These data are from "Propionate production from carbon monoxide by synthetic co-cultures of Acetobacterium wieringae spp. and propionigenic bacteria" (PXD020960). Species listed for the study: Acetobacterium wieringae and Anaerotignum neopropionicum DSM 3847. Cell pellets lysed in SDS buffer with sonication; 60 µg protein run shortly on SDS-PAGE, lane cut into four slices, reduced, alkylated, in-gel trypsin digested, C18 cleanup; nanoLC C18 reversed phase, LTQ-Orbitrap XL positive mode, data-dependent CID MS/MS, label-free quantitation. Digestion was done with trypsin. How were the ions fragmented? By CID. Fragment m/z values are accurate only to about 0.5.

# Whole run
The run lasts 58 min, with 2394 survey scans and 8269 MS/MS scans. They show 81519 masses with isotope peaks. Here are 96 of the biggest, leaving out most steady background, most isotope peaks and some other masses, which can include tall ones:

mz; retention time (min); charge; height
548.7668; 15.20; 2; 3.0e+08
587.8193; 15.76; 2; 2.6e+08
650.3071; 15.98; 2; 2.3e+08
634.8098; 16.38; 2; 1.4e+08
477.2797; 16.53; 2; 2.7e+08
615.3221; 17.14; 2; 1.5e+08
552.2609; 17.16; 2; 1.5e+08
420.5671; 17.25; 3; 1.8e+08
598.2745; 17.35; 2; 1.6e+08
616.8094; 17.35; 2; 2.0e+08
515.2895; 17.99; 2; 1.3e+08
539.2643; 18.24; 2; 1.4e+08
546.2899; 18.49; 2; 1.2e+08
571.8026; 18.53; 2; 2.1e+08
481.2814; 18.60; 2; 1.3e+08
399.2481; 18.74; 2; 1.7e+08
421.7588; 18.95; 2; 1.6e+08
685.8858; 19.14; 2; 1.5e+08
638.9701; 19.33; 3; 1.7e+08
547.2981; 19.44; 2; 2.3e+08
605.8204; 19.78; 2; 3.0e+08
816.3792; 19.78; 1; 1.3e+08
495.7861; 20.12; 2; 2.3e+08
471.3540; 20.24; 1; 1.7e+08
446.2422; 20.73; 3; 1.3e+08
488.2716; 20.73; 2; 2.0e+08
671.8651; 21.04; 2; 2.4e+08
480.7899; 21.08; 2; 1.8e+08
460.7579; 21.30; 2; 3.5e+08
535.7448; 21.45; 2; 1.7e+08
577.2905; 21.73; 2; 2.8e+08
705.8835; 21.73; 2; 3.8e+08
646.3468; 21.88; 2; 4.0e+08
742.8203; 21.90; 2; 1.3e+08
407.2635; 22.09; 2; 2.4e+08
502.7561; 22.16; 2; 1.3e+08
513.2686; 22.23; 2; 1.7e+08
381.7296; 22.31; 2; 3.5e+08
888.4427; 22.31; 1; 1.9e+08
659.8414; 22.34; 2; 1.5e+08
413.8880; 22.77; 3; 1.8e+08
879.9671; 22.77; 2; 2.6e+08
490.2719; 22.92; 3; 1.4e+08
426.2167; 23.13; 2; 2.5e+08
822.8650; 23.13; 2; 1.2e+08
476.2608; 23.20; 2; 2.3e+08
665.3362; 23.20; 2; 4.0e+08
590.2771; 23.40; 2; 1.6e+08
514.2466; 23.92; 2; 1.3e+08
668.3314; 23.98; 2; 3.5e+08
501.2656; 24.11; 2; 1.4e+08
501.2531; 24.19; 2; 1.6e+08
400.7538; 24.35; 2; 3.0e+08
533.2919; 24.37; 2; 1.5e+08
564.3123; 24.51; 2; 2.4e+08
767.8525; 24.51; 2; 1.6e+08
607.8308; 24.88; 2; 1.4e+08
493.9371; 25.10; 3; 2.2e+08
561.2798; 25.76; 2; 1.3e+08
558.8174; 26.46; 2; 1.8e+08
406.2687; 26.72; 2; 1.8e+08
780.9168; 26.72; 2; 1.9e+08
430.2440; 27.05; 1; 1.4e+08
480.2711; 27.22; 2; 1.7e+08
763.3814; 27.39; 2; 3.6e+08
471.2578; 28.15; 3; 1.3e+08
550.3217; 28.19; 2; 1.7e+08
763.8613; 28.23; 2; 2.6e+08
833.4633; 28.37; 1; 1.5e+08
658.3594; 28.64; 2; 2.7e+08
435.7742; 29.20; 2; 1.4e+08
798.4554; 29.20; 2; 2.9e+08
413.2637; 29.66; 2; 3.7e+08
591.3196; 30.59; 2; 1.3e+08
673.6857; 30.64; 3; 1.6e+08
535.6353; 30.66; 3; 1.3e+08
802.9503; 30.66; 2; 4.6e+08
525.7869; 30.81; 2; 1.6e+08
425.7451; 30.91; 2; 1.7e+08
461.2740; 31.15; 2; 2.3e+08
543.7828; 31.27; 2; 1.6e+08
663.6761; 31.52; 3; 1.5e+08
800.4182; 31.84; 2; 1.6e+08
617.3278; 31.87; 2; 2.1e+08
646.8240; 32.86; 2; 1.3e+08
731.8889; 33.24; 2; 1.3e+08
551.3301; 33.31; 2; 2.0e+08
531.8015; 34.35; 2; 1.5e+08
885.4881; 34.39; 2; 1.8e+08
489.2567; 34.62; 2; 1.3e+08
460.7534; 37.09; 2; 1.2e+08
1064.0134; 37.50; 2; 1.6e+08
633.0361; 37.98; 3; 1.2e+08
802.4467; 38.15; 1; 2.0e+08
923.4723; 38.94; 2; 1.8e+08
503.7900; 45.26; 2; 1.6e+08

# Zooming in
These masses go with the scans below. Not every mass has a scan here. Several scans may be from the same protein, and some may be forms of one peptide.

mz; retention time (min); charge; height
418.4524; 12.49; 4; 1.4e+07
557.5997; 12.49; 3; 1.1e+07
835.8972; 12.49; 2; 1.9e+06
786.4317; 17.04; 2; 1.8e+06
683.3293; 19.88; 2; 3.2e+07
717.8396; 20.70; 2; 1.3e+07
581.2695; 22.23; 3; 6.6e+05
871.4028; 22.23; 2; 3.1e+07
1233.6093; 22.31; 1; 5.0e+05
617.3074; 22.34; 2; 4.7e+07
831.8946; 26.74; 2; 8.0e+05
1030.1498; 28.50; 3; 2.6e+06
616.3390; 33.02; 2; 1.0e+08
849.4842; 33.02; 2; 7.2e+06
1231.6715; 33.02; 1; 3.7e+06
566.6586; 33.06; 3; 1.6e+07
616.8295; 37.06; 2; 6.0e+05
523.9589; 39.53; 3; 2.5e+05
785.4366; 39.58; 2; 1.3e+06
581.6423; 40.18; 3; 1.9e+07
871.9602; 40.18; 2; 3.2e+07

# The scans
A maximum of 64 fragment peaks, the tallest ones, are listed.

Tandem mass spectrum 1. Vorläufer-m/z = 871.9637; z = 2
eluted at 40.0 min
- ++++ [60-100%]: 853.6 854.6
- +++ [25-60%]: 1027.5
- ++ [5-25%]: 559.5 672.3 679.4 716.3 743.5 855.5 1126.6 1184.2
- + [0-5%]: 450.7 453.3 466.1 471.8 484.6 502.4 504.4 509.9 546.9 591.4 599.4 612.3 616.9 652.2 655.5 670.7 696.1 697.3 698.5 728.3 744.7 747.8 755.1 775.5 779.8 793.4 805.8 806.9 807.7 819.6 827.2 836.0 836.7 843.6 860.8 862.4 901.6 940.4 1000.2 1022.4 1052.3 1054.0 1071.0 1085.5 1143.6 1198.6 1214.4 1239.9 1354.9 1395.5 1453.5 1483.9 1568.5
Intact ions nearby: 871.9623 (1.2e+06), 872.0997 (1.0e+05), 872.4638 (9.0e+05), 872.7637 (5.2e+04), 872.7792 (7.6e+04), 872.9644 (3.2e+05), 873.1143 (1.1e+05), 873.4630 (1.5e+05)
Match: VC(cam)DEIVGVQALGLVDR (firm)
Matched peaks: 559.5 y5 | 672.3 y6 +L | 743.5 y7 +A | 1027.5 y10 +GVQ | 1126.6 y11 +V | 1483.9 y14 +DEI | 716.3 b6 | 854.6 b8-H2O or y8-NH3 | 744.7 y7+i

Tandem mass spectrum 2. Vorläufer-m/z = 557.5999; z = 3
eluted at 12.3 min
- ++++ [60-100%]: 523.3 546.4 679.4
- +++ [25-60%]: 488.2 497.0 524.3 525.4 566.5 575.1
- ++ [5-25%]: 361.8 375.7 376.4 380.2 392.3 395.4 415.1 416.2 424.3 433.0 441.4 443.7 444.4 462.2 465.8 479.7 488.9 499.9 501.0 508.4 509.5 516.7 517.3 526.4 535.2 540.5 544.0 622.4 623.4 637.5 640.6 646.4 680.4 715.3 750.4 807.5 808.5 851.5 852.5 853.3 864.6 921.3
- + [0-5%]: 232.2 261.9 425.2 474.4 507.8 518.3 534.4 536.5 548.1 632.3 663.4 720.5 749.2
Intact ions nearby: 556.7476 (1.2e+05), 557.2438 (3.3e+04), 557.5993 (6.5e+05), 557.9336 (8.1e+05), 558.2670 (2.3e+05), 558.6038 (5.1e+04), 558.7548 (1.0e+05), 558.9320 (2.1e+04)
Match: KNHQEINQGVMC(cam)GR (firm)
Matched peaks: 232.2 y2 +GR | 392.3 y3 +C(cam) | 523.3 y4 +M | 622.4 y5 +V | 679.4 y6 +G | 807.5 y7 +Q | 921.3 y8 +N | 646.4 y11(2+) +QEI | 715.3 y12(2+) +H | 380.2 b3 +KNH | 508.4 b4 +Q | 750.4 b6 +EI | 864.6 b7 +N | 433.0 b7(2+) | 497.0 b8(2+) +Q | 525.4 b9(2+) +G | 575.1 b10(2+) +V | 640.6 b11(2+) +M | 720.5 b12(2+) +C(cam) | 749.2 b13(2+) +G | 637.5 b5 or y11-H2O(2+) | 524.3 y4+i | 623.4 y5+i | 680.4 y6+i | 808.5 y7+i

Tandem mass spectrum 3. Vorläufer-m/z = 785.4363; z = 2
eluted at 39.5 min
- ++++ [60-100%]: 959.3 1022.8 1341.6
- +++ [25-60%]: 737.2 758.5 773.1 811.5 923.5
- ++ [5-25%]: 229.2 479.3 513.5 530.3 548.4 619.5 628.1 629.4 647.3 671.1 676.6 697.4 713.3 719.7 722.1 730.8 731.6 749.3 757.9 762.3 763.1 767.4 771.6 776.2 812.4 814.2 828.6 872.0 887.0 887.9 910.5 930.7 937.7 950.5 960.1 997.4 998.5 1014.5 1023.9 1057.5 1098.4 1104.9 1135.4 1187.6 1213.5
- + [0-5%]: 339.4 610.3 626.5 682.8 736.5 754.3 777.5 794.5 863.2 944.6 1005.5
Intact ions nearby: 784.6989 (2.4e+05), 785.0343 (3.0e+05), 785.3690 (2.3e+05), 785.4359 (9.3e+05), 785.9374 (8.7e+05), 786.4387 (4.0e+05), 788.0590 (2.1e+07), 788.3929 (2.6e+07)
Match: GFETIVEPALRQPL (firm)
Matched peaks: 229.2 y2 +PL | 513.5 y4 +RQ | 626.5 y5 +L | 697.4 y6 +A | 794.5 y7 +P | 923.5 y8 +E | 1022.8 y9 +V | 548.4 b5 | 647.3 b6 +V | 944.6 b9 +EPA | 1057.5 b10 +L | 1213.5 b11 +R | 1341.6 b12 +Q | 1005.5 y9-NH3 | 530.3 b5-H2O | 629.4 b6-H2O | 1023.9 y9+i

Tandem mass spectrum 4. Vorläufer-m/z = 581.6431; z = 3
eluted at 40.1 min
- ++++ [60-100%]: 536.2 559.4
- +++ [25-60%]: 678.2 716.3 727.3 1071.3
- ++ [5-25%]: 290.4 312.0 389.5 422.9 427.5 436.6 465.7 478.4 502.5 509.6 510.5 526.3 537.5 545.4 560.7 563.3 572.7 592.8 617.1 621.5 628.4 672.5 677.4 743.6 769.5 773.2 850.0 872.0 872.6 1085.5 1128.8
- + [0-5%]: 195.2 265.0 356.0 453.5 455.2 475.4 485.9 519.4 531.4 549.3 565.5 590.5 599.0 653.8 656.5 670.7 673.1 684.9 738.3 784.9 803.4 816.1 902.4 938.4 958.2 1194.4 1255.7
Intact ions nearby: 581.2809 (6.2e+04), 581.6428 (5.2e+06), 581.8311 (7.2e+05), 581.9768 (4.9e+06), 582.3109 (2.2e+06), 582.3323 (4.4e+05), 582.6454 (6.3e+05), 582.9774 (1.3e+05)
Same neutral mass as scan 1, at another charge and at about the same time. Recurring here: scan 1's b6, y5, y6 and y7.
Match: VC(cam)DEIVGVQALGLVDR (firm)
Matched peaks: 389.5 y3 +VDR | 195.2 y3(2+) | 502.5 y4 +L | 559.4 y5 +G | 672.5 y6 +L | 743.6 y7 +A | 485.9 y9(2+) +VQ | 684.9 y13(2+) | 617.1 b5 | 716.3 b6 +V | 773.2 b7 +G | 872.6 b8 +V | 1071.3 b10 +QA | 536.2 b10(2+) | 592.8 b11(2+) +L | 621.5 b12(2+) +G | 678.2 b13(2+) +L | 727.3 b14(2+) +V | 427.5 y8-H2O(2+) | 436.6 y8(2+) or b8(2+)

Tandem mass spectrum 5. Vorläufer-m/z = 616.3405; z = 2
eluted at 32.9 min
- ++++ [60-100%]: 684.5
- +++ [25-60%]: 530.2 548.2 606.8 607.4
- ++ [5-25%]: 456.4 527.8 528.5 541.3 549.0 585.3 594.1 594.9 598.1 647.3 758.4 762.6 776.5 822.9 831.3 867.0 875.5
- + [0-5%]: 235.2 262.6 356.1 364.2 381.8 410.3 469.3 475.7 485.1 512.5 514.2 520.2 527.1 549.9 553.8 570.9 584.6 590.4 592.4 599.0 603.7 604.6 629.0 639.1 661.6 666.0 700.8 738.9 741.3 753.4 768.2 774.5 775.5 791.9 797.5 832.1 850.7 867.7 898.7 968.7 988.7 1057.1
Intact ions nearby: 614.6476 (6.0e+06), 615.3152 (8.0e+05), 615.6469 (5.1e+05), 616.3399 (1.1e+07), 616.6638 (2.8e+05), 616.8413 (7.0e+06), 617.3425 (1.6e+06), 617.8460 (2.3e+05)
Compared with scan 3, this peptide measures about 338.19 Da lighter. Recurring here: scan 3's b5 and b6. Shifted by that mass: that scan's y7 to 456.4 (y4 here), y8 to 585.3 (y5 here), y9 to 684.5 (y6 here).
Match: GFETIVEPALR (firm)
Matched peaks: 456.4 y4 | 585.3 y5 +E | 684.5 y6 +V | 797.5 y7 +I | 898.7 y8 +T | 548.2 b5 | 647.3 b6 +V | 776.5 b7 +E | 530.2 b5-H2O | 758.4 b7-H2O | 607.4 precursor-H2O(2+)

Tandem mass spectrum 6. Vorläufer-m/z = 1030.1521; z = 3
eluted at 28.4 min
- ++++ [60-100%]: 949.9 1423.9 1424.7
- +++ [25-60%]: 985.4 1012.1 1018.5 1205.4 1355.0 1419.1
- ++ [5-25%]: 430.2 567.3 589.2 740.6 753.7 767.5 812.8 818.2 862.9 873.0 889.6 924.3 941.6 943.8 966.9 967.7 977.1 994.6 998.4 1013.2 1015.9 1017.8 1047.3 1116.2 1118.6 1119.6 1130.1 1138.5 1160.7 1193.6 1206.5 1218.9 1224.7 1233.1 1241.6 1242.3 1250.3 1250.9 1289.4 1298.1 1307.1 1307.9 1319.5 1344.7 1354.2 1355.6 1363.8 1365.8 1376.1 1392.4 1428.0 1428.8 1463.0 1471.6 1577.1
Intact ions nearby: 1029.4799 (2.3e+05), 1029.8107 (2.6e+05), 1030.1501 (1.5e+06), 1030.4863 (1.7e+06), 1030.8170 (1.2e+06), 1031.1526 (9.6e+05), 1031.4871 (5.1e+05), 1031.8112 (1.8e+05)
Match: QIPLETDKTESTC(cam)GYC(cam)SAGC(cam)QIIIESK (firm)
Matched peaks: 589.2 y5 | 1047.3 y9 | 1118.6 y10 +A | 1205.4 y11 +S | 873.0 y15(2+) | 924.3 y16(2+) +T | 1319.5 y23(2+) | 1423.9 y25(2+) +PL | 949.9 y25(3+) | 1242.3 b11 | 862.9 b15(2+) | 1130.1 b20(2+) | 1193.6 b21(2+) +Q | 1250.3 b22(2+) +I | 1307.1 b23(2+) +I | 1363.8 b24(2+) +I | 1428.0 b25(2+) +E | 1241.6 b22-H2O(2+) | 1298.1 b23-H2O(2+) | 1419.1 b25-H2O(2+) | 998.4 a9 | 1355.0 b24-H2O(2+) or b24-NH3(2+) | 1463.0 b26-NH3(2+) or b26-H2O(2+) | 1471.6 b26(2+) or y26-H2O(2+) | 1119.6 y10+i | 1206.5 y11+i

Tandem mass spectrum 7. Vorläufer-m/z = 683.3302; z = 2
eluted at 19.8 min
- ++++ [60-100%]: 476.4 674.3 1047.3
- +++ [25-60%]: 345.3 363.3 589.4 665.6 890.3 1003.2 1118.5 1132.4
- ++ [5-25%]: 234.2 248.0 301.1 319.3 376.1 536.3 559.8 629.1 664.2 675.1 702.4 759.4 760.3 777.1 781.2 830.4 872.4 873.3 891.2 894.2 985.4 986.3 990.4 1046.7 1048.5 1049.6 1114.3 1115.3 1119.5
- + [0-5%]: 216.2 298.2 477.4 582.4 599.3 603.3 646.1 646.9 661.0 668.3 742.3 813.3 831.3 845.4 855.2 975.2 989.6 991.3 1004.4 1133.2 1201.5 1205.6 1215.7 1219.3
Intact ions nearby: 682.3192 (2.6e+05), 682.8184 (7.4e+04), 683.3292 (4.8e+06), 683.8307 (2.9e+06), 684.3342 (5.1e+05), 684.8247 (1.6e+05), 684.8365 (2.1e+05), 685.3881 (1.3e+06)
Compared with scan 6, the neutral mass is about 1722.79 Da lighter. Shared peaks include that scan's y5, y9, y10 and y11.
Match: C(cam)SAGC(cam)QIIIESK (firm)
Matched peaks: 234.2 y2 +SK | 363.3 y3 +E | 476.4 y4 +I | 589.4 y5 +I | 702.4 y6 +I | 830.4 y7 +Q | 990.4 y8 +C(cam) | 1047.3 y9 +G | 1118.5 y10 +A | 559.8 y10(2+) | 1205.6 y11 +S | 603.3 y11(2+) | 248.0 b2 +C(cam)S | 319.3 b3 +A | 376.1 b4 +G | 536.3 b5 +C(cam) | 664.2 b6 +Q | 777.1 b7 +I | 890.3 b8 +I | 1003.2 b9 +I | 1132.4 b10 +E | 1219.3 b11 +S | 216.2 y2-H2O | 813.3 y7-NH3 | 301.1 b3-H2O | 646.1 b6-H2O | 759.4 b7-H2O | 760.3 b7-NH3 | 872.4 b8-H2O | 985.4 b9-H2O | 1114.3 b10-H2O | 1201.5 b11-H2O | 674.3 precursor-H2O(2+) | 477.4 y4+i | 831.3 y7+i | 891.2 b8+i | 991.3 y8+i | 1004.4 b9+i | 1048.5 y9+i | 1119.5 y10+i | 1133.2 b10+i

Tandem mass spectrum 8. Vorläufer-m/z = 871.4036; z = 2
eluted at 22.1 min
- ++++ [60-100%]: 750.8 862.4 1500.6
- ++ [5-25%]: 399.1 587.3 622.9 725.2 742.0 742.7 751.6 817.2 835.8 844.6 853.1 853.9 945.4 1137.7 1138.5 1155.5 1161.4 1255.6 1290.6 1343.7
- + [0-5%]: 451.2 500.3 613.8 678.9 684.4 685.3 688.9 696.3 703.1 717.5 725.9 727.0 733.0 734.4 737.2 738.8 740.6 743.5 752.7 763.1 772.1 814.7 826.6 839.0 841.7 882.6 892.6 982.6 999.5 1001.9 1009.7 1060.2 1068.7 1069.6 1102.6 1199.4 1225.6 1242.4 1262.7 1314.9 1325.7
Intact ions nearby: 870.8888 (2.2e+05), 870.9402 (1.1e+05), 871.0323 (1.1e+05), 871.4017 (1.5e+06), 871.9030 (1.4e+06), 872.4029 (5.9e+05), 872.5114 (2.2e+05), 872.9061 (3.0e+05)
Match: QIPLETDKTESTC(cam)GY (firm)
Matched peaks: 399.1 y3 +C(cam)GY | 587.3 y5 +ST | 817.2 y7 +TE | 945.4 y8 +K | 1161.4 y10 +TD | 1290.6 y11 +E | 1500.6 y13 +PL | 750.8 y13(2+) | 1155.5 b10 | 1343.7 b12 +ST | 1138.5 b10-NH3 | 1225.6 b11-NH3 | 1325.7 b12-H2O | 862.4 precursor-H2O(2+)

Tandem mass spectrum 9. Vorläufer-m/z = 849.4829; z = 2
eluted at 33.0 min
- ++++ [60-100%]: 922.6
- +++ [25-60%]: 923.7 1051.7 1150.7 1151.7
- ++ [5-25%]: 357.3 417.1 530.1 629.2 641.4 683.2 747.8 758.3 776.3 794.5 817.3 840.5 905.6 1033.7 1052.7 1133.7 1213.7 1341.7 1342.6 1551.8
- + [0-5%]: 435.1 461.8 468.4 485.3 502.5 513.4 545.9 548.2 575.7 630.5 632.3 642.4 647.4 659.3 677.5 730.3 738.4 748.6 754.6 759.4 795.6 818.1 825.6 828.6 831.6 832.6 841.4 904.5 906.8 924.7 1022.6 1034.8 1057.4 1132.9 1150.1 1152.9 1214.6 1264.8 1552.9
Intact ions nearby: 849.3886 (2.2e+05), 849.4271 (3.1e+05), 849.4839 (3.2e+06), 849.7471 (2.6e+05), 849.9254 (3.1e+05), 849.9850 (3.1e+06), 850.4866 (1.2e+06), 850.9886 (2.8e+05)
Compared with scan 3, this peptide measures about 128.09 Da heavier. Recurring here: scan 3's b5, b6, b10, b11 and b12. Shifted by that mass: scan 3's y2 to 357.3 (y3 here), y4 to 641.4 (y5 here), y5 to 754.6 (y6 here), y6 to 825.6 (y7 here), y7 to 922.6 (y8 here).
Match: GFETIVEPALRQPLK (firm)
Matched peaks: 357.3 y3 +PLK | 485.3 y4 +Q | 641.4 y5 +R | 754.6 y6 +L | 825.6 y7 +A | 922.6 y8 +P | 461.8 y8(2+) | 1051.7 y9 +E | 1150.7 y10 +V | 683.2 y12(2+) +TI | 435.1 b4 | 548.2 b5 +I | 647.4 b6 +V | 776.3 b7 +E | 1057.4 b10 +PAL | 1213.7 b11 +R | 1341.7 b12 +Q | 1551.8 b14 +PL | 905.6 y8-NH3 | 1033.7 y9-H2O | 1133.7 y10-NH3 | 417.1 b4-H2O | 629.2 b6-H2O | 758.3 b7-H2O | 840.5 precursor-H2O(2+) | 642.4 y5+i | 759.4 b7-H2O+i | 906.8 y8-NH3+i | 923.7 y8+i | 1034.8 y9-H2O+i | 1052.7 y9+i | 1151.7 y10+i | 1214.6 b11+i | 1342.6 b12+i | 1552.9 b14+i

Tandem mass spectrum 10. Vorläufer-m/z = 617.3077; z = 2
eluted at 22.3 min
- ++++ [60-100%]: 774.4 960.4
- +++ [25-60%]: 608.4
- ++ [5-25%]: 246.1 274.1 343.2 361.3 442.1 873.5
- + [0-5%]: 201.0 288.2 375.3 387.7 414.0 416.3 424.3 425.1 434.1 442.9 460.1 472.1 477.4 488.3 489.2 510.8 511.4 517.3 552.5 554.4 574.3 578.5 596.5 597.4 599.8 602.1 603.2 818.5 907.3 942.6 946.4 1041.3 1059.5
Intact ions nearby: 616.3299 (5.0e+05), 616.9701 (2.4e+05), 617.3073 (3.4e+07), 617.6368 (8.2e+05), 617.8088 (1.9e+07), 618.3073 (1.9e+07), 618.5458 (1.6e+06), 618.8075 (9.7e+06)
Match: C(cam)ISVC(cam)PTGALR (firm)
Matched peaks: 288.2 y2 +LR | 416.3 y4 +GA | 774.4 y7 +C(cam)PT | 387.7 y7(2+) | 873.5 y8 +V | 960.4 y9 +S | 274.1 b2 +C(cam)I | 361.3 b3 +S | 946.4 b9 | 1059.5 b10 +L | 343.2 b3-H2O | 442.1 b4-H2O | 602.1 b5-H2O | 246.1 a2 | 608.4 precursor-H2O(2+)

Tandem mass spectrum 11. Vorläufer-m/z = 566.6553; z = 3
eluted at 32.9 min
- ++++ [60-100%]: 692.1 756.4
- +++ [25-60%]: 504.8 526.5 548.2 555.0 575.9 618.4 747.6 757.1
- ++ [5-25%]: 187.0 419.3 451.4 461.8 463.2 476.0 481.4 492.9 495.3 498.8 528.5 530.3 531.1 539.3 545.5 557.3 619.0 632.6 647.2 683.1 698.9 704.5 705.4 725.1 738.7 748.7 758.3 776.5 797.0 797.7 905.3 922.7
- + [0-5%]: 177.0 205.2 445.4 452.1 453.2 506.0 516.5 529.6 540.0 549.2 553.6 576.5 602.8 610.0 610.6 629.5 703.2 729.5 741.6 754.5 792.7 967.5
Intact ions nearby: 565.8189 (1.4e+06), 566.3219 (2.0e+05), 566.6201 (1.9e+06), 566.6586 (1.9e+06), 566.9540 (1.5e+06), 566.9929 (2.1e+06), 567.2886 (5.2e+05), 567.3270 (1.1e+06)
Same neutral mass as scan 9, in a different charge state and at about the same time. Recurring here: that scan's b5, b6, y6, y8, y8(2+) and y12(2+).
Match: GFETIVEPALRQPLK (firm)
Matched peaks: 754.5 y6 | 922.7 y8 +PA | 461.8 y8(2+) | 526.5 y9(2+) +E | 575.9 y10(2+) +V | 632.6 y11(2+) +I | 683.1 y12(2+) +T | 747.6 y13(2+) +E | 498.8 y13(3+) | 205.2 b2 +GF | 548.2 b5 +ETI | 647.2 b6 +V | 738.7 y13-H2O(2+) | 187.0 b2-H2O | 530.3 b5-H2O | 531.1 b5-H2O+i | 549.2 b5+i

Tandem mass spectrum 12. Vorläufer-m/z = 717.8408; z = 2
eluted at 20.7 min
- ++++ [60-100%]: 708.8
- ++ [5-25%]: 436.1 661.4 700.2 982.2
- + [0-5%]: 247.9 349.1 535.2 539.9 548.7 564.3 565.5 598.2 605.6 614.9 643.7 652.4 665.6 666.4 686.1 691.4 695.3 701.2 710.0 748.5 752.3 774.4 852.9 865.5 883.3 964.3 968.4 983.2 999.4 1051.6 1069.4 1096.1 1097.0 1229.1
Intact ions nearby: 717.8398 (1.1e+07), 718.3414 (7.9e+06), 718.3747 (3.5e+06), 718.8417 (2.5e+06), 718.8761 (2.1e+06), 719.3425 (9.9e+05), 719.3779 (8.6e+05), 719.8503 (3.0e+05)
Match: QPLKDTGC(cam)VSC(cam)GL (firm)
Matched peaks: 349.1 y3 +C(cam)GL | 436.1 y4 +S | 535.2 y5 +V | 752.3 y7 +GC(cam) | 999.4 b9 | 564.3 b5-H2O | 666.4 b6-NH3 | 883.3 b8-NH3 | 982.2 b9-NH3 | 1069.4 b10-NH3 | 708.8 precursor-H2O(2+) | 983.2 b9-NH3+i

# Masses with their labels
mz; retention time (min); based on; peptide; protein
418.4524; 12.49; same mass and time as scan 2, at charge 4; KNHQEINQGVMC(cam)GR; Molybdopterin-dependent oxidoreductase (A0A5D0WW32)
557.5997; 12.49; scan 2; KNHQEINQGVMC(cam)GR; Molybdopterin-dependent oxidoreductase (A0A5D0WW32)
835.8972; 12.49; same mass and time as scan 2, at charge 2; KNHQEINQGVMC(cam)GR; Molybdopterin-dependent oxidoreductase (A0A5D0WW32)
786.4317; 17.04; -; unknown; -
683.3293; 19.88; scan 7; C(cam)SAGC(cam)QIIIESK; Molybdopterin-dependent oxidoreductase (A0A5D0WW32)
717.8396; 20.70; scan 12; QPLKDTGC(cam)VSC(cam)GL; Molybdopterin-dependent oxidoreductase (A0A5D0WW32)
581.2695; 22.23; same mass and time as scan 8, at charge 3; QIPLETDKTESTC(cam)GY; Molybdopterin-dependent oxidoreductase (A0A5D0WW32)
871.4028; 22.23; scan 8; QIPLETDKTESTC(cam)GY; Molybdopterin-dependent oxidoreductase (A0A5D0WW32)
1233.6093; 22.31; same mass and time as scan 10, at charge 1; C(cam)ISVC(cam)PTGALR; Molybdopterin-dependent oxidoreductase (A0A5D0WW32)
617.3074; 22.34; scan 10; C(cam)ISVC(cam)PTGALR; Molybdopterin-dependent oxidoreductase (A0A5D0WW32)
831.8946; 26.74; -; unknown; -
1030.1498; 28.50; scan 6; QIPLETDKTESTC(cam)GYC(cam)SAGC(cam)QIIIESK; Molybdopterin-dependent oxidoreductase (A0A5D0WW32)
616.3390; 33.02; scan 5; GFETIVEPALR; Molybdopterin-dependent oxidoreductase (A0A5D0WW32)
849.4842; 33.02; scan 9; GFETIVEPALRQPLK; Molybdopterin-dependent oxidoreductase (A0A5D0WW32)
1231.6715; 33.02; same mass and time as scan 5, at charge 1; GFETIVEPALR; Molybdopterin-dependent oxidoreductase (A0A5D0WW32)
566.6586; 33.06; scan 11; GFETIVEPALRQPLK; Molybdopterin-dependent oxidoreductase (A0A5D0WW32)
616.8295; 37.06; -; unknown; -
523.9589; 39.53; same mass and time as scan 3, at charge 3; GFETIVEPALRQPL; Molybdopterin-dependent oxidoreductase (A0A5D0WW32)
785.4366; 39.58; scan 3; GFETIVEPALRQPL; Molybdopterin-dependent oxidoreductase (A0A5D0WW32)
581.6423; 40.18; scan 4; VC(cam)DEIVGVQALGLVDR; Molybdopterin-dependent oxidoreductase (A0A5D0WW32)
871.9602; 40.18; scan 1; VC(cam)DEIVGVQALGLVDR; Molybdopterin-dependent oxidoreductase (A0A5D0WW32)

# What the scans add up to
- Scans 1, 2, 3, 4, 5, 6, 7, 8, 9, 10, 11 and 12: 10 peptides of Molybdopterin-dependent oxidoreductase (FXB42_01835, A0A5D0WW32). These scans cover residues 627-677, 685-711 and 722-735 of its 1171 residues.